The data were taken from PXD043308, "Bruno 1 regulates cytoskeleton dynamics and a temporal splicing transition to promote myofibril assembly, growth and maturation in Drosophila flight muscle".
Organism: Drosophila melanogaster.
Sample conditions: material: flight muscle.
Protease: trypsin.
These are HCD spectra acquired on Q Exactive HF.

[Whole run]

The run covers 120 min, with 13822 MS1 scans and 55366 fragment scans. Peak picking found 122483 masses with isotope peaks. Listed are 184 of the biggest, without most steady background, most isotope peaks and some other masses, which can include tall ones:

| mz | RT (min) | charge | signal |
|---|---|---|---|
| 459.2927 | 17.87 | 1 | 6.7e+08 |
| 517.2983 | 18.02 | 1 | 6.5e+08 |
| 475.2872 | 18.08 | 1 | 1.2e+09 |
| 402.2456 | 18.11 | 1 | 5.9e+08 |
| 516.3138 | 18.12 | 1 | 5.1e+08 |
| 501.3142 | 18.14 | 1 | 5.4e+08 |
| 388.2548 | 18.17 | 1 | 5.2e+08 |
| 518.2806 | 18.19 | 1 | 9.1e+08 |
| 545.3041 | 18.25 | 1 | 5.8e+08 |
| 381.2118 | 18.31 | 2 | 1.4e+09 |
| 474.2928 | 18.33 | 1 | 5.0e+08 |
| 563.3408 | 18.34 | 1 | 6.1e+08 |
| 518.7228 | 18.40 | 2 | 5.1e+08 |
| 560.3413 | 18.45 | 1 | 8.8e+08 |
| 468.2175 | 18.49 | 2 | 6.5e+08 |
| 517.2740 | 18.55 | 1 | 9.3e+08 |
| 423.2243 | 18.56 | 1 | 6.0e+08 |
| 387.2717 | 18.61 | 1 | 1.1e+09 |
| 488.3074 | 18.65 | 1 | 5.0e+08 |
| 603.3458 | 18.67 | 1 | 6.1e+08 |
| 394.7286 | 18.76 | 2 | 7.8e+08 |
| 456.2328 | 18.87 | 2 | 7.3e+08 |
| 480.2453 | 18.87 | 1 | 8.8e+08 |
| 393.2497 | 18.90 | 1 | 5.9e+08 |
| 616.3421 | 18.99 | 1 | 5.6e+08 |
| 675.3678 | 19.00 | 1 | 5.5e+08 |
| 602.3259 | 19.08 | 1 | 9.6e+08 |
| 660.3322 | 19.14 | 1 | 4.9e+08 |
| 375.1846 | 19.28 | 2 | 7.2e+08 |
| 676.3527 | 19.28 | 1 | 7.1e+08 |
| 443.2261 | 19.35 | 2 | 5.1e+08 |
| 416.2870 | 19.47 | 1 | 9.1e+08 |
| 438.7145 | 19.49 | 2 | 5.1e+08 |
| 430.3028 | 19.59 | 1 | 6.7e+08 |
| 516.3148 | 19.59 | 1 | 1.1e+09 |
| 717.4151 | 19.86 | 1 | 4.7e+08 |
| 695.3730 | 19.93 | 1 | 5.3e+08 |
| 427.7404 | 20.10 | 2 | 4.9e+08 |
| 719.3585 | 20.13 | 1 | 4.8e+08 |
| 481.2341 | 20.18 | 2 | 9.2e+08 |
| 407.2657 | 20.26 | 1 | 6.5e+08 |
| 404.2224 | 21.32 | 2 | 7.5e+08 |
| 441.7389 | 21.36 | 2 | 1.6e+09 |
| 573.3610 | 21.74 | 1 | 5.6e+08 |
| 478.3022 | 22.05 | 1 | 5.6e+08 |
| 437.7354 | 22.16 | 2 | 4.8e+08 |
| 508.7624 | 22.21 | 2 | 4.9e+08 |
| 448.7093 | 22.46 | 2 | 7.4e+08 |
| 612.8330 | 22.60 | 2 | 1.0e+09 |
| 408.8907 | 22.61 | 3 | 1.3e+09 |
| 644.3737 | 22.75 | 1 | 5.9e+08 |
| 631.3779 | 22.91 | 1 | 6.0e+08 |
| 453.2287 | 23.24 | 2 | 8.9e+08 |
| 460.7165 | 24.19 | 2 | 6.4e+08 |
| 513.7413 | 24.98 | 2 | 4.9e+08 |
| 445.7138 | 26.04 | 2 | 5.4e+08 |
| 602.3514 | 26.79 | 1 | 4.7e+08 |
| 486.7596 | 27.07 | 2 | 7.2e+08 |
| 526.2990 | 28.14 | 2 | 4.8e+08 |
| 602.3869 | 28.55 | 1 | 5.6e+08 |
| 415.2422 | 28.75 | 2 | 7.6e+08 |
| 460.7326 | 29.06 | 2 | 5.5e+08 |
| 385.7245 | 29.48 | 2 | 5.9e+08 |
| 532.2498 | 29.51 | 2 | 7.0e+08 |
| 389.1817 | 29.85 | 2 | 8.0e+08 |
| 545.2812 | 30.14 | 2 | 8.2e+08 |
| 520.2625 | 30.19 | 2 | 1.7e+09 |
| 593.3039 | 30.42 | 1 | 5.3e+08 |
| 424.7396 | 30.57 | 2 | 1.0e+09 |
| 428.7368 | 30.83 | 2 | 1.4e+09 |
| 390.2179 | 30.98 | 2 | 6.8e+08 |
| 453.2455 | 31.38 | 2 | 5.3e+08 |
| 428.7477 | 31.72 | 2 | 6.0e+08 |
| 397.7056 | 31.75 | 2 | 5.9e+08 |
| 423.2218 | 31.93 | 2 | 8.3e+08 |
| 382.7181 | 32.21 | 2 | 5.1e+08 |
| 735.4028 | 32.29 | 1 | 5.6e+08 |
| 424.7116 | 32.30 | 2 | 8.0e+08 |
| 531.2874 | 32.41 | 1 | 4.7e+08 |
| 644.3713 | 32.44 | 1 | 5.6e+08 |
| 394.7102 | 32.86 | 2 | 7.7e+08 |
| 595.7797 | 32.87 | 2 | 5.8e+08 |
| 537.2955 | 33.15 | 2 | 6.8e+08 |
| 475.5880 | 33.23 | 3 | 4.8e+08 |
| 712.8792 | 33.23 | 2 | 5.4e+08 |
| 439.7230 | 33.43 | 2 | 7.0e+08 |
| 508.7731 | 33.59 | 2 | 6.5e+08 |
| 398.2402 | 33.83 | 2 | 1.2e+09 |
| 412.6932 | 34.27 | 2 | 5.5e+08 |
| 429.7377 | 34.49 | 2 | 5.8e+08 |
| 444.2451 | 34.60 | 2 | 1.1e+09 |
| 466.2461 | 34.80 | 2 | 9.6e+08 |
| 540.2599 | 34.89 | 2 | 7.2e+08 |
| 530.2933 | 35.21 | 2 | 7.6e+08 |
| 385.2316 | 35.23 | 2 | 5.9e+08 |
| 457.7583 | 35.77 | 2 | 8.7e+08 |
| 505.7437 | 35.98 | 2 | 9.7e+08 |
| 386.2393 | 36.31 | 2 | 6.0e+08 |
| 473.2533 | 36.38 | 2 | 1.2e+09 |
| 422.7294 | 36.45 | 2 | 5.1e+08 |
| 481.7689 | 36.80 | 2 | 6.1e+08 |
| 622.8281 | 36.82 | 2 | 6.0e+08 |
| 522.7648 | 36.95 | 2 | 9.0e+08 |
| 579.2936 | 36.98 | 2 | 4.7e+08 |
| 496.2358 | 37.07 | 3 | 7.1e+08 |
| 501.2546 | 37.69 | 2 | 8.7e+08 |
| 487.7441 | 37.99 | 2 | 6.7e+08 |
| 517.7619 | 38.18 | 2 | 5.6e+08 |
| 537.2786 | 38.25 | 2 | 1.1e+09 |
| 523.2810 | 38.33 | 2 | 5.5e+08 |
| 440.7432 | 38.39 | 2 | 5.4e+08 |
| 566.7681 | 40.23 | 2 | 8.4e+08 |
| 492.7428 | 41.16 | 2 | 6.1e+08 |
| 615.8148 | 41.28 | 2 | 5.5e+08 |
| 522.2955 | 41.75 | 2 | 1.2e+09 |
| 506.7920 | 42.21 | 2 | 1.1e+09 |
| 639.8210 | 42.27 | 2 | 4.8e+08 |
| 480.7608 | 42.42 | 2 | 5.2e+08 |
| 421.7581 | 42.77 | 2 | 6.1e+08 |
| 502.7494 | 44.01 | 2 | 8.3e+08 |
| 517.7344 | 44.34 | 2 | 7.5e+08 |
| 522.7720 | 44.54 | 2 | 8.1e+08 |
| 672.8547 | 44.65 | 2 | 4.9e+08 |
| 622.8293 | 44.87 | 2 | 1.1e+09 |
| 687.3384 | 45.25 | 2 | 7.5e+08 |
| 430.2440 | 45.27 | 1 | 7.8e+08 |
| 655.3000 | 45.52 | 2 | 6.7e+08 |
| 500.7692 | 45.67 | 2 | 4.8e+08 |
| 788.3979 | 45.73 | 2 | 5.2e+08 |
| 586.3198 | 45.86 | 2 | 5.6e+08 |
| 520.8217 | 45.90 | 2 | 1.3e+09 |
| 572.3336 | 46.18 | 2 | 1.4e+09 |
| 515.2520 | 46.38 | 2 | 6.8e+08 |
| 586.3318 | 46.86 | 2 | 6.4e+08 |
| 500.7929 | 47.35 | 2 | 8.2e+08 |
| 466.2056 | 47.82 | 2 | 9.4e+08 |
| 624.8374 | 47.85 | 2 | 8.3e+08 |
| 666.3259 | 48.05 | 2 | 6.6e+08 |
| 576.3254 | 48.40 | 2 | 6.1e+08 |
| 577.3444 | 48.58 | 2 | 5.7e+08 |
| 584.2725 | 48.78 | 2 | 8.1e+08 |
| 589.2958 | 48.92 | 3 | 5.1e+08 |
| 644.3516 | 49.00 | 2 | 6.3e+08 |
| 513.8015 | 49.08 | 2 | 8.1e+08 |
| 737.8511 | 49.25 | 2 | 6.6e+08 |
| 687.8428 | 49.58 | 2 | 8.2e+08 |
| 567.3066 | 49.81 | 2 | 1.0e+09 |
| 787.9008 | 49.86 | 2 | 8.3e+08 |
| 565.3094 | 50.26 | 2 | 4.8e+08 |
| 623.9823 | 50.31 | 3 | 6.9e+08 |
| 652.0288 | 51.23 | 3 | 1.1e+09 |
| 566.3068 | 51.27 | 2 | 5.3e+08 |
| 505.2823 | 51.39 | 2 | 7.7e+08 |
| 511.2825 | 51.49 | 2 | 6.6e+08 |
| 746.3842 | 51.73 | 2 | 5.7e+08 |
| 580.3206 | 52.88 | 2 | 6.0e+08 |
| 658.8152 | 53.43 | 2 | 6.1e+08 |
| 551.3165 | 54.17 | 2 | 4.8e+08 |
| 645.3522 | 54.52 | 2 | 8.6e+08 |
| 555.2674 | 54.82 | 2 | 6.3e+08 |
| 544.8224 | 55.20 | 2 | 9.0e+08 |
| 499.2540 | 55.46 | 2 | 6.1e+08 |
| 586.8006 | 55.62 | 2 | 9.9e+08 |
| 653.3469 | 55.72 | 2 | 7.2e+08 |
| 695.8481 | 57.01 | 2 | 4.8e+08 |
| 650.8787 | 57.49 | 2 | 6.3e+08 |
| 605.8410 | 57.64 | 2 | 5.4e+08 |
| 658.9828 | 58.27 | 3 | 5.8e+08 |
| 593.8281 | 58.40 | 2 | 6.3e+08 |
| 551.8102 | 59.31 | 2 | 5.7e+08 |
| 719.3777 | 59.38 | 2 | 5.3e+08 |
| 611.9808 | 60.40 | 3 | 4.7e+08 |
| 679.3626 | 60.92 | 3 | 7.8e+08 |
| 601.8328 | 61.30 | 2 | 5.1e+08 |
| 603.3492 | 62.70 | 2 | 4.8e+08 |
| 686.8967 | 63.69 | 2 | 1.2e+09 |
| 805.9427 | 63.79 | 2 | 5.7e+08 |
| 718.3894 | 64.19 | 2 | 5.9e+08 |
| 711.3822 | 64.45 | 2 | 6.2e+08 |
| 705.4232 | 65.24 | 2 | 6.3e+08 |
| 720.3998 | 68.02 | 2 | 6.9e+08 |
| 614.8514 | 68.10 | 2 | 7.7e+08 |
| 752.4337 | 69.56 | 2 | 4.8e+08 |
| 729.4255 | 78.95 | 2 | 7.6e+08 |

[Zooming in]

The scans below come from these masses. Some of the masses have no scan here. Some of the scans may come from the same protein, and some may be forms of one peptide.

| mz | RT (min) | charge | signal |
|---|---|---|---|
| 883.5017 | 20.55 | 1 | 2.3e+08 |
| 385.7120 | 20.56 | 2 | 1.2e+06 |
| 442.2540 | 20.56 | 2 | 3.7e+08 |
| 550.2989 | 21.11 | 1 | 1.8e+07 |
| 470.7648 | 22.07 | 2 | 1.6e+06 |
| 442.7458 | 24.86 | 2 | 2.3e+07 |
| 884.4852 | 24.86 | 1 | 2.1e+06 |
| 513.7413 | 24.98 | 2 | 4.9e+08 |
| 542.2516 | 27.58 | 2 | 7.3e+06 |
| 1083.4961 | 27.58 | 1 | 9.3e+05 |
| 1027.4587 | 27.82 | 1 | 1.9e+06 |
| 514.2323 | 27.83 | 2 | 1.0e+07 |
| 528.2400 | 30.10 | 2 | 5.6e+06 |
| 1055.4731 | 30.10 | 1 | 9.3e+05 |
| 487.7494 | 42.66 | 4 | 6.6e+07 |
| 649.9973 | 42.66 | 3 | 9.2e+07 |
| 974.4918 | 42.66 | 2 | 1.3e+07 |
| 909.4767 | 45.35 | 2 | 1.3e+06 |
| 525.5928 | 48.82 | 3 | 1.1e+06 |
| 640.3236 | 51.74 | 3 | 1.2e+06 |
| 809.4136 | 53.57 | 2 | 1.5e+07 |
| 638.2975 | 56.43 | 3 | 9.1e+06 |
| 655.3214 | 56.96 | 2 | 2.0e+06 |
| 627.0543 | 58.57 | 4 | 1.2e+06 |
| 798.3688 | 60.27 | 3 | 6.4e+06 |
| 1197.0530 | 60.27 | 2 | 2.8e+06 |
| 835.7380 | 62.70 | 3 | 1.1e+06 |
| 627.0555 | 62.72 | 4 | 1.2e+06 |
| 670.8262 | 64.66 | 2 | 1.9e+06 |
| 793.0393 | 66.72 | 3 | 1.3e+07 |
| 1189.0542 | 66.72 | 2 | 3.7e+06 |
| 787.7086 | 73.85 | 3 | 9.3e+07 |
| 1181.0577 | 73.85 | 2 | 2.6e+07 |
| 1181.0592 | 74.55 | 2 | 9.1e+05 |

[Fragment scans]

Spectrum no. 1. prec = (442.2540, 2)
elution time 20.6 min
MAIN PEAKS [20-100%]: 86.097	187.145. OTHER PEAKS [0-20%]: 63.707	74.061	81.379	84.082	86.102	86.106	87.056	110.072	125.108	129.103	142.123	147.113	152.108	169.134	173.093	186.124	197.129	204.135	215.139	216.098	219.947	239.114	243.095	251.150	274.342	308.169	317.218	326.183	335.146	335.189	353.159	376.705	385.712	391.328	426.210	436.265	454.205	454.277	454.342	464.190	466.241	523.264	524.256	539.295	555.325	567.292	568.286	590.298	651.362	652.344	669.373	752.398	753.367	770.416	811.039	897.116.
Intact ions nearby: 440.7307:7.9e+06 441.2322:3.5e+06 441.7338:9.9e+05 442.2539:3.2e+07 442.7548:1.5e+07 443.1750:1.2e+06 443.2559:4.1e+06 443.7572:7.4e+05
Assignments: y1 +K (147.11) | y2 +G (204.14) | y3 +L (317.22) | y4 +H (454.28) | y5 +T (555.33) | y6 +N (669.37) | y6 2+ (335.19) | y7 +T (770.42) | y7 2+ (385.71) | b2 +LT (215.14) | b5 +NTH (567.29) | y1-H2O (129.10) | y2-H2O (186.12) | y4-H2O (436.27) | y6-H2O (651.36) | y6-NH3 (652.34) | y6-H2O 2+ (326.18) | y7-H2O (752.40) | y7-H2O 2+ (376.71) | b2-H2O (197.13) | a2 (187.15) | a5 (539.30) | internal TN (216.10) | internal TH (239.11) | internal HL (251.15) | internal NTH-H2O (335.15) | internal NTH (353.16) | internal TNTH (454.21) | internal NTHL (466.24) | immonium T (74.06) | immonium K-NH3 (84.08) | immonium L/I (86.10) | immonium N (87.06) | immonium H (110.07)
Leading candidate: LTNTHLGK
Estimated confidence: 99%
Source protein: Myosin heavy chain, muscle (Mhc, P05661)

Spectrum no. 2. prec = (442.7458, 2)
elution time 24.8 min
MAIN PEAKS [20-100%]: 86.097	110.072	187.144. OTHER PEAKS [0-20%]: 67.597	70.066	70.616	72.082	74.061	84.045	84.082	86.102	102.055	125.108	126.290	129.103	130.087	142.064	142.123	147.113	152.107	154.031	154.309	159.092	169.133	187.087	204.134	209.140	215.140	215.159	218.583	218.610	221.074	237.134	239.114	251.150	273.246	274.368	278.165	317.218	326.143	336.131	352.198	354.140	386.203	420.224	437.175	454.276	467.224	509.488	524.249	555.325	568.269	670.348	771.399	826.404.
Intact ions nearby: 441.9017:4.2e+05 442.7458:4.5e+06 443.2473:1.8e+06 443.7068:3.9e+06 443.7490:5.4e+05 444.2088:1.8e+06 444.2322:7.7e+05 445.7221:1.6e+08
Relative to scan 1, the neutral mass is about 0.98 Da heavier. Recurring here: that scan's b2, y1, y2, y3, y4 and y5. Moved by the same mass, divided by the ion's charge: that scan's b5 to 568.27, y6 to 670.35, y7 to 771.40, y7 2+ to 386.20.
Assignments: y1 +K (147.11) | y2 +G (204.13) | y3 +L (317.22) | y4 +H (454.28) | y5 +T (555.33) | y5 2+ (278.17) | y6 +N(+0.98) (670.35) | y7 +T (771.40) | y7 2+ (386.20) | b2 +LT (215.14) | b5 +N(+0.98)TH (568.27) | y1-H2O (129.10) | y1-NH3 (130.09) | a2 (187.14) | internal TH (239.11) | internal HL (251.15) | internal N(+0.98)TH-H2O (336.13) | internal THL (352.20) | internal N(+0.98)TH (354.14) | internal N(+0.98)THL (467.22) | immonium T (74.06) | immonium K-NH3 (84.08) | immonium L/I (86.10) | immonium H (110.07)
Leading candidate: LTN(+0.98)THLGK
Estimated confidence: 99%
Source protein: Myosin heavy chain, muscle (Mhc, P05661)

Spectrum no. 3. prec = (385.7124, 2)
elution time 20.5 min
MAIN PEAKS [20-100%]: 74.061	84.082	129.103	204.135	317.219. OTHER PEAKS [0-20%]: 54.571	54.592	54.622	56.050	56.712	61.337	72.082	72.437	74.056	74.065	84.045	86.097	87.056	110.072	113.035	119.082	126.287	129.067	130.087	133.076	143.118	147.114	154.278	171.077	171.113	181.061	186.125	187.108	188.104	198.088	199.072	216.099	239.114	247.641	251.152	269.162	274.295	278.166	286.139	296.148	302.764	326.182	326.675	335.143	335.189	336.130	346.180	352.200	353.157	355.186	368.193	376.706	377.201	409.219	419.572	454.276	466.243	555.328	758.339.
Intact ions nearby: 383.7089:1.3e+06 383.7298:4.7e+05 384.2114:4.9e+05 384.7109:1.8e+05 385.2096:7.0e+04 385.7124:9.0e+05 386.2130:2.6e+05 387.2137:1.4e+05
Relative to scan 1, the neutral mass is about 113.08 Da lighter. The two peak together, so the shorter may have broken off the longer in the ion source. Recurring here: that scan's y1, y2, y3, y4, y5 and y6 2+.
Assignments: y1 +K (147.11) | y2 +G (204.14) | y3 +L (317.22) | y4 +H (454.28) | y5 +T (555.33) | y5 2+ (278.17) | y6 2+ +N (335.19) | b2 +TN (216.10) | y1-H2O (129.10) | y1-NH3 (130.09) | y2-H2O (186.13) | y2-NH3 (187.11) | y5-H2O 2+ (269.16) | y6-H2O 2+ (326.18) | y6-NH3 2+ (326.68) | b2-H2O (198.09) | b2-NH3 (199.07) | a1 (74.06) | a2 (188.10) | prec-H2O 2+ (376.71) | prec-NH3 2+ (377.20) | internal LG-CO (143.12) | internal LG (171.11) | internal TH (239.11) | internal HL (251.15) | internal THL (352.20) | internal NTH (353.16) | internal THLG (409.22) | internal NTHL (466.24) | immonium K-NH3 (84.08) | immonium L/I (86.10) | immonium N (87.06) | immonium H (110.07)
Leading candidate: TNTHLGK
Estimated confidence: 99%
Source protein: Myosin heavy chain, muscle (Mhc, P05661)

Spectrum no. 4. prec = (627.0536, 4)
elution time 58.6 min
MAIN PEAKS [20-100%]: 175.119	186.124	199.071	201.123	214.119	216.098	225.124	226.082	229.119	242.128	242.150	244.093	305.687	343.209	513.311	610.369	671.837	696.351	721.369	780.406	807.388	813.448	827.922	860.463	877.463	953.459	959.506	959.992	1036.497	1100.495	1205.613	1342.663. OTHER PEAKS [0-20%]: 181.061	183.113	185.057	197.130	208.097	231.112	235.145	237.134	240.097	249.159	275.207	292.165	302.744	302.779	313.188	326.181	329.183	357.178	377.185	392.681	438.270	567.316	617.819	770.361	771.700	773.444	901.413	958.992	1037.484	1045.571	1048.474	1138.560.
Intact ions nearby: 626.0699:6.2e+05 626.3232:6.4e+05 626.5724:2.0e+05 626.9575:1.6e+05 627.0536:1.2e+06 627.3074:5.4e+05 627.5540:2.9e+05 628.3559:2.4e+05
Assignments: y2 +KK (275.21) | y3 +Y (438.27) | y4 +E (567.32) | y5 +E (696.35) | y7 +EQ (953.46) | y8 +M(+15.99) (1100.50) | b2 +LQ (242.15) | y6-NH3 (807.39) | y8-CH4SO (1036.50) | b2-NH3 (225.12)
Leading candidate: LQQFFNHIMFVM(+15.99)EQEEYKK
Estimated confidence: 90%
Source protein: Myosin heavy chain, muscle (Mhc, P05661)

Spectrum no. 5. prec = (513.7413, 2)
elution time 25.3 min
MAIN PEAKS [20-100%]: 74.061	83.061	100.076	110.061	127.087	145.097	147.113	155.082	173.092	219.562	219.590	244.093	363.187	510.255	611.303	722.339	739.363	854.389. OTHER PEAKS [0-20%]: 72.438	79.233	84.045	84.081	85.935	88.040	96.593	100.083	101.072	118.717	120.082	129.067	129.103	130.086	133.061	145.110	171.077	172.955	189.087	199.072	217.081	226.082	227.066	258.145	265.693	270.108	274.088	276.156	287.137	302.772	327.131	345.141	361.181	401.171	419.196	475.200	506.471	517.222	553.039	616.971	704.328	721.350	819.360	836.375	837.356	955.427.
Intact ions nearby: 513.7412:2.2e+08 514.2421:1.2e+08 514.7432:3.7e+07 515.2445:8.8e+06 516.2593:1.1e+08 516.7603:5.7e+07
Assignments: y1 +K (147.11) | y2 +E (276.16) | y3 +S (363.19) | y4 +F (510.26) | y5 +T (611.30) | y6 +Q (739.36) | y7 +D (854.39) | b2 +AT (173.09) | b5 +DQT (517.22) | y1-H2O (129.10) | y1-NH3 (130.09) | y2-H2O (258.15) | y6-H2O (721.35) | y6-NH3 (722.34) | y6-H2O 2+ (361.18) | y7-H2O (836.38) | y7-NH3 (837.36) | b2-H2O (155.08) | b3-H2O (270.11) | a2 (145.10) | internal TD-CO (189.09) | internal TD-H2O (199.07) | internal TD (217.08) | internal DQ (244.09) | internal TDQ-H2O (327.13) | internal TDQ (345.14) | immonium T (74.06) | immonium E-H2O (84.05) | immonium K-NH3 (84.08) | immonium D (88.04) | immonium Q (101.07) | immonium F (120.08)
Leading candidate: ATDQTFSEK
Estimated confidence: 99%
Source protein: Myosin heavy chain, muscle (Mhc, P05661)

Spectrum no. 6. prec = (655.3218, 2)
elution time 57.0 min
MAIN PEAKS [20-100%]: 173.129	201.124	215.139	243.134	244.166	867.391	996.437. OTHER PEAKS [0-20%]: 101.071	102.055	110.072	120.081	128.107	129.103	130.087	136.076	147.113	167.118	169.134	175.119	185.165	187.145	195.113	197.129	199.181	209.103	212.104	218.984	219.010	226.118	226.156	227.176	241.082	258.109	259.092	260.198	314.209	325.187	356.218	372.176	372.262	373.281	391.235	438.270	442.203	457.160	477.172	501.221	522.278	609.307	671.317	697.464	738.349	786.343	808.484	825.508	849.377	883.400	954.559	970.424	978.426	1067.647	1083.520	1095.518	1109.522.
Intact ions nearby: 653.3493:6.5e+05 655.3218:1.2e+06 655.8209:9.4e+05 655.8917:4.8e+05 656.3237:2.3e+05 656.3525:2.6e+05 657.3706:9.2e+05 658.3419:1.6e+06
Assignments: y1 +K (147.11) | y2 +P (244.17) | y3 +F (391.24) | y4 +M (522.28) | y5 +S (609.31) | y6 +E (738.35) | y7 +E (867.39) | y8 +E (996.44) | y9 +L (1109.52) | b2 +SI (201.12) | b3 +L (314.21) | y1-H2O (129.10) | y1-NH3 (130.09) | y2-H2O (226.16) | y7-H2O (849.38) | y8-H2O (978.43) | a2 (173.13) | internal IL-CO (199.18) | internal LE-CO (215.14) | internal IL (227.18) | internal EE-H2O (241.08) | internal LE (243.13) | internal EE (259.09) | internal ILE (356.22) | internal LEE (372.18) | internal LEEE (501.22) | immonium E (102.06) | immonium F (120.08)
Leading candidate: SILEEESMFPK
Estimated confidence: 99%
Source protein: Myosin heavy chain, muscle (Mhc, P05661)

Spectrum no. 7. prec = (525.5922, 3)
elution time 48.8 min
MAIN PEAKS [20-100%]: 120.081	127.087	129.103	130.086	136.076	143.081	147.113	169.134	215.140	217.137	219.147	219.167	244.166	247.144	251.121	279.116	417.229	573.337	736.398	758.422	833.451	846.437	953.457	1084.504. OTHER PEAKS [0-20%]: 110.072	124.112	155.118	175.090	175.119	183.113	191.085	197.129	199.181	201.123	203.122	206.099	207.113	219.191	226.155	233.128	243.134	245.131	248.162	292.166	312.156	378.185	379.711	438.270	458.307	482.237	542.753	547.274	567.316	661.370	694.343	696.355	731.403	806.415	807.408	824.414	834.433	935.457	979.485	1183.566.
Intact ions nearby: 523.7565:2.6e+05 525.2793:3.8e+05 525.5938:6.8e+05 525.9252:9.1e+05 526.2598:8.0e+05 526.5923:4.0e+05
Relative to scan 4, the neutral mass is about 930.43 Da lighter. The peaks in common include scan 4's y3, y4, y5 and y7.
Assignments: y1 +K (147.11) | y3 +YK (438.27) | y4 +E (567.32) | y5 +E (696.36) | y6 +Q (824.41) | y7 +E (953.46) | y8 +M (1084.50) | y8 2+ (542.75) | y9 +V (1183.57) | b2 +IM (245.13) | y1-H2O (129.10) | y1-NH3 (130.09) | a2 (217.14) | internal MFV (378.19) | immonium F (120.08) | immonium Y (136.08)
Leading candidate: IMFVMEQEEYKK
Estimated confidence: 99%
Source protein: Myosin heavy chain, muscle (Mhc, P05661)

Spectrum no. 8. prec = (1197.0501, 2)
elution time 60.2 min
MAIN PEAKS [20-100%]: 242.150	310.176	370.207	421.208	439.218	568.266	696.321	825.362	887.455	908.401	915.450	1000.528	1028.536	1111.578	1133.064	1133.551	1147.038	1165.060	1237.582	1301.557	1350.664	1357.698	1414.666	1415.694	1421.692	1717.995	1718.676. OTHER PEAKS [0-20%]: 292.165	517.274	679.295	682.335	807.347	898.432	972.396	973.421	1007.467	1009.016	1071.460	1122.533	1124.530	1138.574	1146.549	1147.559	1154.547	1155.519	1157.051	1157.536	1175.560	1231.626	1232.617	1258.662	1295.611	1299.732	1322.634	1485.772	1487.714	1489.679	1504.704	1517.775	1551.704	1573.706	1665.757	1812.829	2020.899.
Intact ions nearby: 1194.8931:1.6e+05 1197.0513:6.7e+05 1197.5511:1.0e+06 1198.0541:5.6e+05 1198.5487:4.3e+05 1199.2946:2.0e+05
Assignments: y2 +YK (310.18) | y3 +E (439.22) | y4 +E (568.27) | y5 +Q (696.32) | y6 +E (825.36) | y7 +M(+15.99) (972.40) | y8 +V (1071.46) | b2 +LQ (242.15) | b3 +Q (370.21) | b4 +F (517.27) | b7 +FNH (915.45) | b8 +I (1028.54) | b9 +M(+15.99) (1175.56) | b10 +F (1322.63) | b11 +V (1421.69) | y2-H2O (292.17) | y3-H2O (421.21) | y5-NH3 (679.30) | y6-H2O (807.35) | y7-CH4SO (908.40) | y8-CH4SO (1007.47) | y13-CH4SO (1665.76) | y14-CH4SO (1812.83) | b7-NH3 (898.43) | b9-H2O (1157.54) | b11-CH4SO (1357.70) | b12-NH3 (1551.70) | a7 (887.46)
Leading candidate: LQQFFNHIM(+15.99)FVM(+15.99)EQEEYK
Estimated confidence: 99%
Source protein: Myosin heavy chain, muscle (Mhc, P05661)

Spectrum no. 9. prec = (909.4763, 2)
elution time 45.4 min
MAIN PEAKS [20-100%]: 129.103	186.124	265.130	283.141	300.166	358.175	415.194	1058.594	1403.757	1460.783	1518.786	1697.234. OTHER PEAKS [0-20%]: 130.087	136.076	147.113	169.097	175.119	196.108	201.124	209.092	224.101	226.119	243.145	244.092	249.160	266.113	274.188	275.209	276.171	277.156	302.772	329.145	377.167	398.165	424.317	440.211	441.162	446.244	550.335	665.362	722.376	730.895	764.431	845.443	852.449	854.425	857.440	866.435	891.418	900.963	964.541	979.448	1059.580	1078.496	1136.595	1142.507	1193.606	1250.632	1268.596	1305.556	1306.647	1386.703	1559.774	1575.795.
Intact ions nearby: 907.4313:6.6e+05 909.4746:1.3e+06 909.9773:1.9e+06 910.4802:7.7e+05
Assignments: y1 +K (147.11) | y2 +K (275.21) | y4 +QF (550.34) | y5 +D (665.36) | y6 +V (764.43) | y8 +TV (964.54) | y10 +ND (1193.61) | y12 +PL (1403.76) | y13 +D (1518.79) | y14 2+ +K(+57.02) (852.45) | b2 +NK(+57.02) (300.17) | b3 +D (415.19) | b11 (1268.60) | y1-H2O (129.10) | y1-NH3 (130.09) | b2-NH3 (283.14) | b3-NH3 (398.17) | prec-NH3 2+ (900.96) | internal TV (201.12) | internal DQ (244.09) | internal FK (276.17) | internal DPLN (440.21)
Leading candidate: NK(+57.02)DPLNDTVVDQFKK
Estimated confidence: 70%
Source protein: Myosin heavy chain, muscle (Mhc, P05661), if the peptide is right

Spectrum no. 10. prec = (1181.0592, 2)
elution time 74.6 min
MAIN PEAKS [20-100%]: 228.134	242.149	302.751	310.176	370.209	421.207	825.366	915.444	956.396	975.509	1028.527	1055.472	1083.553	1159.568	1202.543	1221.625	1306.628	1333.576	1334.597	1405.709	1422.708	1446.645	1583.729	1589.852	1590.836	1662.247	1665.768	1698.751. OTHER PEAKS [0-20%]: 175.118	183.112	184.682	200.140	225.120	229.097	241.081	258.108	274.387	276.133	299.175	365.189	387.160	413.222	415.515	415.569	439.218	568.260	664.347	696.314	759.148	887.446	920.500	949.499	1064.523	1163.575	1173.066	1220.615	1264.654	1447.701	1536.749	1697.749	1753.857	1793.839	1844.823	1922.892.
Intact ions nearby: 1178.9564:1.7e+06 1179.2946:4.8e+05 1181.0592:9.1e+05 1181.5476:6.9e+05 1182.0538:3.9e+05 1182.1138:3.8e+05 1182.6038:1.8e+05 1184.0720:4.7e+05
Against scan 8, this peptide measures about 31.98 Da lighter. Shared peaks include that scan's b3, b7, b8, y2, y3, y4, y5 and y6.
Assignments: y2 +YK (310.18) | y3 +E (439.22) | y4 +E (568.26) | y5 +Q (696.31) | y6 +E (825.37) | y7 +M (956.40) | y8 +V (1055.47) | y9 +F (1202.54) | y10 +M (1333.58) | y11 +I (1446.65) | y12 +H (1583.73) | y13 +N (1697.75) | y14 +F (1844.82) | b2 +LQ (242.15) | b3 +Q (370.21) | b5 +FF (664.35) | b7 +NH (915.44) | b8 +I (1028.53) | b9 +M (1159.57) | b10 +F (1306.63) | b11 +V (1405.71) | b12 +M (1536.75) | b13 +E (1665.77) | b14 +Q (1793.84) | b15 +E (1922.89) | y3-H2O (421.21) | b2-NH3 (225.12) | a7 (887.45) | internal EQ (258.11) | internal QF (276.13) | y13 iso1 (1698.75)
Leading candidate: LQQFFNHIMFVMEQEEYK
Estimated confidence: 99%
Source protein: Myosin heavy chain, muscle (Mhc, P05661)

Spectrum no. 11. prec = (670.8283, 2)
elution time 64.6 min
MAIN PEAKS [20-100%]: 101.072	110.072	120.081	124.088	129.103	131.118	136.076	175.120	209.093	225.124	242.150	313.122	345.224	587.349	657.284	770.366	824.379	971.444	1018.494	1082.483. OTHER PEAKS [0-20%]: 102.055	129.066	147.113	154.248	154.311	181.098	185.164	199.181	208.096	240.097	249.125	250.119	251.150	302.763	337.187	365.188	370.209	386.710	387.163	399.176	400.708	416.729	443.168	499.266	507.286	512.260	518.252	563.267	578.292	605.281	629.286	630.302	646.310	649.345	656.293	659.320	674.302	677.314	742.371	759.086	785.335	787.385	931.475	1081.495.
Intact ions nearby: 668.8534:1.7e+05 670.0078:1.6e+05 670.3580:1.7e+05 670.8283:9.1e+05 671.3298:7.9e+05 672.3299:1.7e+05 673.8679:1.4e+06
Against scan 10, this peptide measures about 1020.46 Da lighter. Shared peaks include that scan's b2 and b3. Shifted by that mass: that scan's y10 to 313.12 (y2 here), y12 to 563.27 (y4 here), y14 to 824.38 (y6 here).
Assignments: y2 +M(+15.99)F (313.12) | y4 +HI (563.27) | y5 +N (677.31) | y6 +F (824.38) | y7 +F (971.44) | b2 +LQ (242.15) | b3 +Q (370.21) | y2-CH4SO (249.13) | y8-NH3 (1082.48) | b2-NH3 (225.12) | b4-H2O (499.27) | internal FNH (399.18) | internal FNHI (512.26) | immonium Q (101.07) | immonium H (110.07) | immonium F (120.08)
Leading candidate: LQQFFNHIM(+15.99)F
Estimated confidence: 99%
Source protein: Myosin heavy chain, muscle (Mhc, P05661)

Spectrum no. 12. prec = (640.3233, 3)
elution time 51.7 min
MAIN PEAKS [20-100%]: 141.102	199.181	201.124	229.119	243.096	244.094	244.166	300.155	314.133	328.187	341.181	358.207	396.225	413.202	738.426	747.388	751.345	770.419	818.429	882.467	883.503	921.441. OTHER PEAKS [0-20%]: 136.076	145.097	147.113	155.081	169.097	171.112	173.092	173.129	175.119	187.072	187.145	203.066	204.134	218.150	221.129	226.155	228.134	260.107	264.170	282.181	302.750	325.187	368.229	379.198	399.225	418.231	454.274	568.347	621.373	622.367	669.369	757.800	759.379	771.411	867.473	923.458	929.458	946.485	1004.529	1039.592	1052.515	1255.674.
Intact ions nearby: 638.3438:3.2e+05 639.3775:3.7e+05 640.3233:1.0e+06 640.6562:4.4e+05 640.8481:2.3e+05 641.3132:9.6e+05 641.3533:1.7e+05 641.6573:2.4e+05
Assignments: y1 +K (147.11) | y2 +G (204.13) | y4 +HL (454.27) | y6 +NT (669.37) | y7 +T (770.42) | y8 +L (883.50) | y9 +K(+27.99) (1039.59) | y11 +SE (1255.67) | b2 +AT (173.09) | b2-H2O (155.08) | a2 (145.10)
Leading candidate: ATDQTFSEK(+27.99)LTNTHLGK
Estimated confidence: 40%
Source protein: Myosin heavy chain, muscle (Mhc, P05661), if the peptide is right

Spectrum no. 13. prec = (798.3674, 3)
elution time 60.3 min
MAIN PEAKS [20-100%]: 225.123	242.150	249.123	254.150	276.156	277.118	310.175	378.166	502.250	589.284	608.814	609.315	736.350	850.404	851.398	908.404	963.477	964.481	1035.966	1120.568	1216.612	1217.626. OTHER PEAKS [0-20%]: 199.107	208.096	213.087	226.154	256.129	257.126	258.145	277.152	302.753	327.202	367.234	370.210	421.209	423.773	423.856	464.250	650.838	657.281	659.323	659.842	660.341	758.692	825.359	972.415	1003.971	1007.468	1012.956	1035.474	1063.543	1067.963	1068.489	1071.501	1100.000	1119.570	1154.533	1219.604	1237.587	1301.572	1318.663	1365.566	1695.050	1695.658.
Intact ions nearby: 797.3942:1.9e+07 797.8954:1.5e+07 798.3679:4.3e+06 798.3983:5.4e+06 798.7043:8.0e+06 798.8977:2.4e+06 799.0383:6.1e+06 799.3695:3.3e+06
The same neutral mass as scan 8, in a different charge state and at about the same time. The peaks in common include that scan's b2, b3, y2 and y6.
Assignments: y2 +YK (310.18) | y6 (825.36) | y10 (1365.57) | b2 +LQ (242.15) | b3 +Q (370.21) | y3-H2O (421.21) | y7-CH4SO (908.40) | y8-CH4SO (1007.47) | y9-CH4SO (1154.53) | y10-CH4SO (1301.57) | y16-NH3 2+ (1067.96) | b2-NH3 (225.12)
Leading candidate: LQQFFNHIM(+15.99)FVM(+15.99)EQEEYK
Estimated confidence: 90%
Source protein: Myosin heavy chain, muscle (Mhc, P05661)
Likely also present: FETPGVLNFSPEEK (2+, m/z 797.39): y2 (276.16) | b2 (277.12) | b3 (378.17) | y4 (502.25) | y5 (589.28) | y6 (736.35) | y8 (963.48) | y10 (1119.57) | y11 (1216.61)

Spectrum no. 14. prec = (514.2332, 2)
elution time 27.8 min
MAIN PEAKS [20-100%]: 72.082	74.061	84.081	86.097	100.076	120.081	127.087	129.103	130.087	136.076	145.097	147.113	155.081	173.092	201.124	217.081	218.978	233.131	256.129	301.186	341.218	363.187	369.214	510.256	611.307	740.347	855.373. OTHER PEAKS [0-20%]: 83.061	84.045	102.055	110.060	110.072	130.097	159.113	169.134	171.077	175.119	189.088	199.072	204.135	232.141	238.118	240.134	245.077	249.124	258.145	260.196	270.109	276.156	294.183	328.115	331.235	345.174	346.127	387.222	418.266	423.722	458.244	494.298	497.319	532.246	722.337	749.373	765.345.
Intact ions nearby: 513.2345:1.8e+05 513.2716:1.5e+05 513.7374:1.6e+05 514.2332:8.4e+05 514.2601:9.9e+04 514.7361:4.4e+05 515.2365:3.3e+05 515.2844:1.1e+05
Relative to scan 5, this peptide measures about 0.98 Da heavier. Shared peaks include scan 5's b2, y1, y2, y3, y4 and y5. Shifted by that mass: that scan's y6 to 740.35, y7 to 855.37.
Assignments: y1 +K (147.11) | y2 +E (276.16) | y3 +S (363.19) | y4 +F (510.26) | y5 +T (611.31) | y6 +Q(+0.98) (740.35) | y7 +D (855.37) | b2 +AT (173.09) | y1-H2O (129.10) | y1-NH3 (130.09) | y2-H2O (258.15) | y3-H2O (345.17) | y6-H2O (722.34) | b2-H2O (155.08) | b3-H2O (270.11) | a2 (145.10) | internal TD-CO (189.09) | internal TD-H2O (199.07) | internal TD (217.08) | internal DQ(+0.98) (245.08) | internal TF (249.12) | internal TDQ(+0.98)-H2O (328.12) | internal TDQ(+0.98) (346.13) | immonium T (74.06) | immonium E-H2O (84.05) | immonium K-NH3 (84.08) | immonium E (102.06) | immonium F (120.08)
Leading candidate: ATDQ(+0.98)TFSEK
Estimated confidence: 99%
Source protein: Myosin heavy chain, muscle (Mhc, P05661)

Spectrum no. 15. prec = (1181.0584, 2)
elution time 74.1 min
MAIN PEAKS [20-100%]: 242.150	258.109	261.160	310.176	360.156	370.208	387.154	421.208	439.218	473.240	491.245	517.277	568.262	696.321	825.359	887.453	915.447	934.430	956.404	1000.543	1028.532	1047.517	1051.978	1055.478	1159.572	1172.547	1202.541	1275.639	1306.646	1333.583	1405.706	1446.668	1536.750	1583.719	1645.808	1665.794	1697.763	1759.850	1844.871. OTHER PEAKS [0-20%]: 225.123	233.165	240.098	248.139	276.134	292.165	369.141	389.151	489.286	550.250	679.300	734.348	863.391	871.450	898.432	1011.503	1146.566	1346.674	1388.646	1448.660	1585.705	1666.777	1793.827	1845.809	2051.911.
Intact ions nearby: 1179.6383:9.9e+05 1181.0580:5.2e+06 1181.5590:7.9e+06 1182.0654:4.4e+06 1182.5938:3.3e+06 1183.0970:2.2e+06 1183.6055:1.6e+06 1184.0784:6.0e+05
The same precursor as scan 10 and at about the same time. Recurring here: that scan's y6, y7, y8, y9, y10, y11, y12 and y13.
Assignments: y2 +YK (310.18) | y3 +E (439.22) | y4 +E (568.26) | y5 +Q (696.32) | y6 +E (825.36) | y7 +M (956.40) | y8 +V (1055.48) | y9 +F (1202.54) | y10 +M (1333.58) | y11 +I (1446.67) | y12 +H (1583.72) | y13 +N (1697.76) | b2 +LQ (242.15) | b3 +Q (370.21) | b4 +F (517.28) | b7 +FNH (915.45) | b8 +I (1028.53) | b9 +M (1159.57) | b10 +F (1306.65) | b11 +V (1405.71) | b12 +M (1536.75) | b13 +E (1665.79) | y2-H2O (292.17) | y3-H2O (421.21) | y4-H2O (550.25) | y5-NH3 (679.30) | y16-NH3 2+ (1051.98) | b2-NH3 (225.12) | b8-NH3 (1011.50) | a4 (489.29) | a7 (887.45) | a8 (1000.54) | prec-NH3 2+ (1172.55) | internal EQ-H2O (240.10) | internal QF-CO (248.14) | internal EQ (258.11) | internal QF (276.13) | internal VME (360.16) | internal EQE-H2O (369.14) | internal EQE (387.15) | internal MEQ (389.15)
Leading candidate: LQQFFNHIMFVMEQEEYK
Estimated confidence: 99%
Source protein: Myosin heavy chain, muscle (Mhc, P05661)

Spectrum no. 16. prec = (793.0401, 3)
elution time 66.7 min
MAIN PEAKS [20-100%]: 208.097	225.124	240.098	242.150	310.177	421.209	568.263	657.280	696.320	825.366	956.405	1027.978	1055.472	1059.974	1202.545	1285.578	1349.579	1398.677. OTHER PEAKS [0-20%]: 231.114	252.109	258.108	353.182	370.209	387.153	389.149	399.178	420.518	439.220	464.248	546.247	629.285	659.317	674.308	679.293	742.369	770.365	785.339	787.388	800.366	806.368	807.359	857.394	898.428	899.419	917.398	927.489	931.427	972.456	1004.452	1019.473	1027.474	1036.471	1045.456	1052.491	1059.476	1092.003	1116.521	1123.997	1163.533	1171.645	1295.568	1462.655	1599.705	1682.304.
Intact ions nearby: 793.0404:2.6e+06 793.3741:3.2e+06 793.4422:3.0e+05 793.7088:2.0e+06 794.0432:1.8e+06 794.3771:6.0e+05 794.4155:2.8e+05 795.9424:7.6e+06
Compared with scan 13, this peptide measures about 15.98 Da lighter. The peaks in common include that scan's b2, b3, y2 and y6. Moved by the same mass: that scan's y10 to 1349.58.
Assignments: y2 +YK (310.18) | y3 +E (439.22) | y4 +E (568.26) | y5 +Q (696.32) | y6 +E (825.37) | y7 +M (956.41) | y8 +V (1055.47) | y9 +F (1202.55) | y10 +M(+15.99) (1349.58) | y11 +I (1462.66) | y12 +H (1599.71) | y12 2+ (800.37) | y13 2+ +N (857.39) | y15 2+ +FF (1004.45) | b2 +LQ (242.15) | b3 +Q (370.21) | y3-H2O (421.21) | y5-NH3 (679.29) | y6-H2O (807.36) | y10-CH4SO (1285.58) | y15-CH4SO 2+ (972.46) | y16-H2O 2+ (1059.48) | y16-NH3 2+ (1059.97) | y17-NH3 2+ (1124.00) | b2-NH3 (225.12) | b3-NH3 (353.18) | b7-NH3 (898.43) | internal EQ-H2O (240.10) | internal NH (252.11) | internal EQ (258.11) | internal EQE (387.15) | internal MEQ (389.15) | internal FNH (399.18) | internal FFNH (546.25)
Leading candidate: LQQFFNHIM(+15.99)FVMEQEEYK
Estimated confidence: 99%
Source protein: Myosin heavy chain, muscle (Mhc, P05661)

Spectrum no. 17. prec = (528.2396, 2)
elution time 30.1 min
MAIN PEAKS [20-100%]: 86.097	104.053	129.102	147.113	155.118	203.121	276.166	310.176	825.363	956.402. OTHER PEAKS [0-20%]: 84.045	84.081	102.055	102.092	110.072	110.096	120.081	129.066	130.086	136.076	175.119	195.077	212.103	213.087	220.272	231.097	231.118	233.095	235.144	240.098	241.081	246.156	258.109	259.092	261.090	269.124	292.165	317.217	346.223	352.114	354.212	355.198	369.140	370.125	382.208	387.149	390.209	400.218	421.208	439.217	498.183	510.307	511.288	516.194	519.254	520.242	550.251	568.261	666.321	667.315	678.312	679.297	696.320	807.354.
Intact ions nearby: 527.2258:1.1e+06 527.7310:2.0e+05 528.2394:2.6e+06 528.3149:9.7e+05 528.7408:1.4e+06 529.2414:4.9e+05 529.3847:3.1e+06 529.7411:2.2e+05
Compared with scan 15, the neutral mass is about 1305.64 Da lighter. The peaks in common include that scan's y2, y3, y4, y5, y6 and y7. Moved by the same mass: scan 15's b12 to 231.12 (b2 here).
Assignments: y1 +K (147.11) | y2 +Y (310.18) | y3 +E (439.22) | y4 +E (568.26) | y5 +Q (696.32) | y6 +E (825.36) | y7 +M (956.40) | b2 +VM (231.12) | y1-H2O (129.10) | y1-NH3 (130.09) | y2-H2O (292.17) | y3-H2O (421.21) | y4-H2O (550.25) | y5-H2O (678.31) | y5-NH3 (679.30) | y6-H2O (807.35) | a2 (203.12) | internal EQE-H2O (369.14) | internal EQE (387.15) | internal EQEE (516.19) | immonium E-H2O (84.05) | immonium K-NH3 (84.08) | immonium E (102.06) | immonium M (104.05) | immonium Y (136.08)
Leading candidate: VMEQEEYK
Estimated confidence: 99%
Source protein: Myosin heavy chain, muscle (Mhc, P05661)

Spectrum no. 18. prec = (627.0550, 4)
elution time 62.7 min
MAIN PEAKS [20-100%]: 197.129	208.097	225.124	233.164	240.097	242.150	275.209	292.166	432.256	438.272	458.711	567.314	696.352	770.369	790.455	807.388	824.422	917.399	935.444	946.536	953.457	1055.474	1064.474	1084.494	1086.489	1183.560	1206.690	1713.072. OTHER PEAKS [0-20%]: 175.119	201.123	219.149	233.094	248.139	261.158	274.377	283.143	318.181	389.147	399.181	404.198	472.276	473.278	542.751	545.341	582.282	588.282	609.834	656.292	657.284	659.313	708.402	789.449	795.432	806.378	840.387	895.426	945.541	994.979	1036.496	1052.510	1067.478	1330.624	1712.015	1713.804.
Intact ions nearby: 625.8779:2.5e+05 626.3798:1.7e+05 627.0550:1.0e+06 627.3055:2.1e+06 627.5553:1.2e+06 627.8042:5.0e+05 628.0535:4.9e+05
The same precursor as scan 4, but 4 min later. A modification may sit on another residue here, which would move the fragments between the two sites. Recurring here: that scan's b2, y2, y3, y4, y5 and y7.
Assignments: y2 +KK (275.21) | y3 +Y (438.27) | y4 +E (567.31) | y5 +E (696.35) | y6 +Q (824.42) | y7 +E (953.46) | y8 +M (1084.49) | y8 2+ (542.75) | y9 +V (1183.56) | y10 +F (1330.62) | y15 2+ (994.98) | b2 +LQ (242.15) | b9 2+ (588.28) | y6-NH3 (807.39) | y6-NH3 2+ (404.20) | y7-H2O (935.44) | y8-NH3 (1067.48) | b2-NH3 (225.12) | internal YK (292.17) | internal MEQ (389.15)
Leading candidate: LQQFFNHIM(+15.99)FVMEQEEYKK
Estimated confidence: 99%
Source protein: Myosin heavy chain, muscle (Mhc, P05661)

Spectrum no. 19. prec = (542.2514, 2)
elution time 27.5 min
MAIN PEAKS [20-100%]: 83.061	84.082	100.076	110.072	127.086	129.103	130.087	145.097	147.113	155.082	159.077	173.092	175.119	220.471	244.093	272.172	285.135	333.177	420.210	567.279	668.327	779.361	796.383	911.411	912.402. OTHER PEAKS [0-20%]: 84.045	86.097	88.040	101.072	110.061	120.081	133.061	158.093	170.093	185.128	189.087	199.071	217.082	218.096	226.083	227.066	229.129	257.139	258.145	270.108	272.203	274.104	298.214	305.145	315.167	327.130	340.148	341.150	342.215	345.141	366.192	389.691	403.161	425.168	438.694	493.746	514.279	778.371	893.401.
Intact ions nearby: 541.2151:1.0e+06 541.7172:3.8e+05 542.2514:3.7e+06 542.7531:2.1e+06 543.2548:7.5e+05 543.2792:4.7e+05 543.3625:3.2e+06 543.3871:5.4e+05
Relative to scan 5, this peptide measures about 57.02 Da heavier. Recurring here: that scan's b2 and y1. Moved by the same mass: scan 5's y2 to 333.18, y3 to 420.21, y4 to 567.28, y5 to 668.33, y6 to 796.38.
Assignments: y1 +K (147.11) | y2 +E(+57.02) (333.18) | y3 +S (420.21) | y4 +F (567.28) | y5 +T (668.33) | y6 +Q (796.38) | y7 +D (911.41) | b2 +AT (173.09) | y1-H2O (129.10) | y1-NH3 (130.09) | y2-H2O (315.17) | y6-H2O (778.37) | y6-NH3 (779.36) | y6-H2O 2+ (389.69) | y7-H2O (893.40) | b2-H2O (155.08) | b3-H2O (270.11) | a2 (145.10) | internal TD-CO (189.09) | internal TD-H2O (199.07) | internal TD (217.08) | internal DQ (244.09) | internal SE(+57.02) (274.10) | internal TDQ-H2O (327.13) | internal TDQ (345.14) | immonium Q-NH3 (84.05) | immonium K-NH3 (84.08) | immonium D (88.04) | immonium Q (101.07) | immonium F (120.08)
Leading candidate: ATDQTFSE(+57.02)K
Estimated confidence: 90%
Source protein: Myosin heavy chain, muscle (Mhc, P05661)

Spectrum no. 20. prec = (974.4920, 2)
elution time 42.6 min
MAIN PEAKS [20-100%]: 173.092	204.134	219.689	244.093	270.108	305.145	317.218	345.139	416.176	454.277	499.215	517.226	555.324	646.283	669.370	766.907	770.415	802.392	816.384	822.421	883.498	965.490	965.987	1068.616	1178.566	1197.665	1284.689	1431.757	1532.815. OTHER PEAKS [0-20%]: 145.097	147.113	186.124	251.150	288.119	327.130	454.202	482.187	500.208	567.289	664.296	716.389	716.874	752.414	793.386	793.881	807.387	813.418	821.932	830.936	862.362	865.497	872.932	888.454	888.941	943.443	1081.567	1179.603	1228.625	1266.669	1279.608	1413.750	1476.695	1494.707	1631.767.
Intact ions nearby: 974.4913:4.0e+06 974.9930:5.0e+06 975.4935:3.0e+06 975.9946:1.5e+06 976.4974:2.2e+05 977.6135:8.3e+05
Compared with scan 19, this peptide measures about 864.48 Da heavier. The peaks in common include scan 19's b2 and y1. Moved by the same mass: scan 19's y2 to 1197.67 (y10 here), y3 to 1284.69 (y11 here), y4 to 1431.76 (y12 here), y5 to 1532.82 (y13 here).
Assignments: y1 +K (147.11) | y2 +G (204.13) | y3 +L (317.22) | y4 +H (454.28) | y5 +T (555.32) | y6 +N (669.37) | y7 +T (770.42) | y8 +L (883.50) | y9 +K(+57.02) (1068.62) | y10 +E (1197.67) | y11 +S (1284.69) | y12 +F (1431.76) | y12 2+ (716.39) | y13 +T (1532.82) | y13 2+ (766.91) | y14 2+ +Q (830.94) | y15 2+ +D (888.45) | b2 +AT (173.09) | b3 +D (288.12) | b4 +Q (416.18) | b5 +T (517.23) | b6 +F (664.30) | b10 (1178.57) | b11 +T (1279.61) | b13 +NT (1494.71) | b14 +H (1631.77) | b14 2+ (816.38) | b15 2+ +L (872.93) | y2-H2O (186.12) | y8-H2O (865.50) | y11-H2O (1266.67) | y12-H2O (1413.75) | y14-H2O 2+ (821.93) | y14-NH3 2+ (822.42) | b3-H2O (270.11) | b5-H2O (499.22) | b6-H2O (646.28) | b8-H2O (862.36) | b13-H2O (1476.70) | b14-H2O 2+ (807.39) | a2 (145.10) | prec-H2O 2+ (965.49) | prec-NH3 2+ (965.99) | internal DQ (244.09) | internal HL (251.15) | internal TDQ-H2O (327.13) | internal TDQ (345.14) | internal TNTH (454.20)
Leading candidate: ATDQTFSEK(+57.02)LTNTHLGK
Estimated confidence: 90%
Source protein: Myosin heavy chain, muscle (Mhc, P05661)

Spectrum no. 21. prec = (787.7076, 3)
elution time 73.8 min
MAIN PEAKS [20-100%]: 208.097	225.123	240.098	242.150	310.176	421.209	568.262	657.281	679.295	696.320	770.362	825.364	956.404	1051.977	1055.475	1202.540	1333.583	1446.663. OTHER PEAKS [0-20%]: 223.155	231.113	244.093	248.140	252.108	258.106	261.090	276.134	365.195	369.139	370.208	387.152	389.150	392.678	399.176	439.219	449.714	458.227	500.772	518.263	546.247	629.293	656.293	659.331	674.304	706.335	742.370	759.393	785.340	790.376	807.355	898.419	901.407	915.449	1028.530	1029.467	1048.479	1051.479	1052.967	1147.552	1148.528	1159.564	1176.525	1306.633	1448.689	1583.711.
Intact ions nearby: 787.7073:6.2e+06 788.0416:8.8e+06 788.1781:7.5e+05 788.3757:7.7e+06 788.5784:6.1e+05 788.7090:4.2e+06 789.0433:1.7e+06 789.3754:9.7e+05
Same neutral mass as scan 15, in a different charge state and at about the same time. The peaks in common include that scan's y5, y6, y7, y8, y9, y10, y11 and y12.
Assignments: y2 +YK (310.18) | y3 +E (439.22) | y4 +E (568.26) | y5 +Q (696.32) | y6 +E (825.36) | y7 +M (956.40) | y8 +V (1055.48) | y9 +F (1202.54) | y10 +M (1333.58) | y11 +I (1446.66) | y12 +H (1583.71) | b2 +LQ (242.15) | b3 +Q (370.21) | b7 (915.45) | b7 2+ (458.23) | b8 +I (1028.53) | b9 +M (1159.56) | b10 +F (1306.63) | y3-H2O (421.21) | y5-NH3 (679.30) | y6-H2O (807.36) | y16-H2O 2+ (1051.48) | y16-NH3 2+ (1051.98) | b2-NH3 (225.12) | b7-NH3 (898.42) | b7-NH3 2+ (449.71) | internal QF-CO (248.14) | internal NH (252.11) | internal ME (261.09) | internal QF (276.13) | internal NHI (365.20) | internal EQE-H2O (369.14) | internal EQE (387.15) | internal MEQ (389.15) | internal FNH (399.18) | internal FFNH (546.25)
Leading candidate: LQQFFNHIMFVMEQEEYK
Estimated confidence: 99%
Source protein: Myosin heavy chain, muscle (Mhc, P05661)

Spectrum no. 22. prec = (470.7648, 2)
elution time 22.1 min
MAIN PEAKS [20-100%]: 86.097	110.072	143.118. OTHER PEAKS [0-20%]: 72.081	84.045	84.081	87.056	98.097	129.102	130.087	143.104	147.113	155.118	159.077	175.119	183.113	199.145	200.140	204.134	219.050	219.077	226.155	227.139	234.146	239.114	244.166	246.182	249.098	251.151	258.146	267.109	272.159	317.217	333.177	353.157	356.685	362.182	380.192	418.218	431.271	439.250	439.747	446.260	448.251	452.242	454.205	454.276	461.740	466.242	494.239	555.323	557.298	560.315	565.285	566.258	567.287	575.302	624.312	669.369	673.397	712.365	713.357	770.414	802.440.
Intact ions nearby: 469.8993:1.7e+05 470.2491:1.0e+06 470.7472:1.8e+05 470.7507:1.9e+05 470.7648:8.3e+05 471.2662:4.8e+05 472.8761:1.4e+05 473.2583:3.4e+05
Relative to scan 1, the neutral mass is about 57.02 Da heavier. The peaks in common include scan 1's y1, y2, y3, y4, y5, y6 and y7. Shifted by that mass: scan 1's b2 to 272.16, b5 to 624.31.
Assignments: y1 +K (147.11) | y2 +G (204.13) | y3 +L (317.22) | y4 +H (454.28) | y5 +T (555.32) | y6 +N (669.37) | y7 +T (770.41) | b2 +(+57.02)-LT (272.16) | b5 +NTH (624.31) | y1-H2O (129.10) | y1-NH3 (130.09) | a1 (143.12) | a2 (244.17) | internal TH (239.11) | internal HL (251.15) | internal NTH (353.16) | internal TNTH (454.21) | internal NTHL (466.24) | immonium K-NH3 (84.08) | immonium L/I (86.10) | immonium N (87.06) | immonium H (110.07)
Leading candidate: (+57.02)-LTNTHLGK
Estimated confidence: 90%
Source protein: Myosin heavy chain, muscle (Mhc, P05661)

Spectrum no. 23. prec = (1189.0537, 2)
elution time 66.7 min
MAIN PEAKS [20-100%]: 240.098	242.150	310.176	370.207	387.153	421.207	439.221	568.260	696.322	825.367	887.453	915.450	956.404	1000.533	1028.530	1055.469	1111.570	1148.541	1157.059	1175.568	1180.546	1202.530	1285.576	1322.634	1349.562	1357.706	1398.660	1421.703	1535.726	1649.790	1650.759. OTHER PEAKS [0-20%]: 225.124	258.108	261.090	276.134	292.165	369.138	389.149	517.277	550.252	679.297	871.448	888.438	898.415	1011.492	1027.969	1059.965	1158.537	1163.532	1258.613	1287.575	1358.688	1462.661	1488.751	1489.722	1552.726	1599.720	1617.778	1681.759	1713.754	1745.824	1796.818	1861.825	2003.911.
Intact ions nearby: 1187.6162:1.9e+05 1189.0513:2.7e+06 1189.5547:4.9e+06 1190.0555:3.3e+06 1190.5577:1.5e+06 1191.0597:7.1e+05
Same neutral mass as scan 16, in a different charge state and at about the same time. The peaks in common include scan 16's y5, y6, y7, y8, y9, y10, y11 and y12.
Assignments: y2 +YK (310.18) | y3 +E (439.22) | y4 +E (568.26) | y5 +Q (696.32) | y6 +E (825.37) | y7 +M (956.40) | y8 +V (1055.47) | y9 +F (1202.53) | y10 +M(+15.99) (1349.56) | y11 +I (1462.66) | y12 +H (1599.72) | y13 +N (1713.75) | b2 +LQ (242.15) | b3 +Q (370.21) | b4 +F (517.28) | b7 +FNH (915.45) | b8 +I (1028.53) | b9 +M(+15.99) (1175.57) | b10 +F (1322.63) | b11 +V (1421.70) | b12 +M (1552.73) | y2-H2O (292.17) | y3-H2O (421.21) | y4-H2O (550.25) | y5-NH3 (679.30) | y10-CH4SO (1285.58) | y11-CH4SO (1398.66) | y16-NH3 2+ (1059.97) | b2-NH3 (225.12) | b7-NH3 (898.42) | b8-NH3 (1011.49) | b9-CH4SO (1111.57) | b9-NH3 (1158.54) | b11-CH4SO (1357.71) | b12-CH4SO (1488.75) | b12-NH3 (1535.73) | b13-CH4SO (1617.78) | a7 (887.45) | a8 (1000.53) | prec-CH4SO 2+ (1157.06) | prec-NH3 2+ (1180.55) | internal EQ-H2O (240.10) | internal EQ (258.11) | internal ME (261.09) | internal QF (276.13) | internal EQE-H2O (369.14) | internal EQE (387.15) | internal MEQ (389.15)
Leading candidate: LQQFFNHIM(+15.99)FVMEQEEYK
Estimated confidence: 99%
Source protein: Myosin heavy chain, muscle (Mhc, P05661)

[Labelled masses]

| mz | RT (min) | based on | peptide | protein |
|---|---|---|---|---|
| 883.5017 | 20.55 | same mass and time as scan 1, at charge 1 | LTNTHLGK | Mhc |
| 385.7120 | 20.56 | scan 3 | TNTHLGK | Mhc |
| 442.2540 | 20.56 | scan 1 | LTNTHLGK | Mhc |
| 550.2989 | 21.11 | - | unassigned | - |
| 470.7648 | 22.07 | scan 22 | (+57.02)-LTNTHLGK | Mhc |
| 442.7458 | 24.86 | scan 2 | LTN(+0.98)THLGK | Mhc |
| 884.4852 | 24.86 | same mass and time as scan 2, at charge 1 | LTN(+0.98)THLGK | Mhc |
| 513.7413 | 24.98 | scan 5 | ATDQTFSEK | Mhc |
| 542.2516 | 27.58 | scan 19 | ATDQTFSE(+57.02)K | Mhc |
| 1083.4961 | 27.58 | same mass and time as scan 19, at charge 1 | ATDQTFSE(+57.02)K | Mhc |
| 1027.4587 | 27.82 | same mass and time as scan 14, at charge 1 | ATDQ(+0.98)TFSEK | Mhc |
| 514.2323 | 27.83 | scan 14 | ATDQ(+0.98)TFSEK | Mhc |
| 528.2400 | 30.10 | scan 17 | VMEQEEYK | Mhc |
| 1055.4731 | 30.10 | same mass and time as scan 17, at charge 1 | VMEQEEYK | Mhc |
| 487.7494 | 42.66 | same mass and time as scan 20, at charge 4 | ATDQTFSEK(+57.02)LTNTHLGK | Mhc |
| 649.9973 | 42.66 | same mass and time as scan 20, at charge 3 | ATDQTFSEK(+57.02)LTNTHLGK | Mhc |
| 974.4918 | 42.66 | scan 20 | ATDQTFSEK(+57.02)LTNTHLGK | Mhc |
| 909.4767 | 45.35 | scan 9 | NK(+57.02)DPLNDTVVDQFKK (uncertain) | Mhc, if the peptide is right |
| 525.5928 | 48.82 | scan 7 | IMFVMEQEEYKK | Mhc |
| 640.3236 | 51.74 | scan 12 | ATDQTFSEK(+27.99)LTNTHLGK (only a guess) | Mhc, if the peptide is right |
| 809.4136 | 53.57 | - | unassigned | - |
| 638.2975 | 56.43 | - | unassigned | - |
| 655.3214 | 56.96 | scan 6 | SILEEESMFPK | Mhc |
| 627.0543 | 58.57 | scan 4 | LQQFFNHIMFVM(+15.99)EQEEYKK | Mhc |
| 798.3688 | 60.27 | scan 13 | LQQFFNHIM(+15.99)FVM(+15.99)EQEEYK | Mhc |
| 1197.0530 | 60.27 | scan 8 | LQQFFNHIM(+15.99)FVM(+15.99)EQEEYK | Mhc |
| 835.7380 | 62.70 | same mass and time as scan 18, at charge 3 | LQQFFNHIM(+15.99)FVMEQEEYKK | Mhc |
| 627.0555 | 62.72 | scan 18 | LQQFFNHIM(+15.99)FVMEQEEYKK | Mhc |
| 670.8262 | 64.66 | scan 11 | LQQFFNHIM(+15.99)F | Mhc |
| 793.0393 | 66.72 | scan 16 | LQQFFNHIM(+15.99)FVMEQEEYK | Mhc |
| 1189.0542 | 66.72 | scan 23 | LQQFFNHIM(+15.99)FVMEQEEYK | Mhc |
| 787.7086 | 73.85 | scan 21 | LQQFFNHIMFVMEQEEYK | Mhc |
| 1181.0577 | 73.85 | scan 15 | LQQFFNHIMFVMEQEEYK | Mhc |
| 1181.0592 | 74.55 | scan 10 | LQQFFNHIMFVMEQEEYK | Mhc |

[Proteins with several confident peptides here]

- Scans 1, 2, 3, 4, 5, 6, 7, 8, 10, 11, 13, 14, 15, 16, 17, 18, 19, 20, 21, 22 and 23: 10 peptides of Myosin heavy chain, muscle (Mhc, P05661). These scans cover residues 484-502 and 531-558 of its 1962 residues. Scans 9 and 12 may belong here too.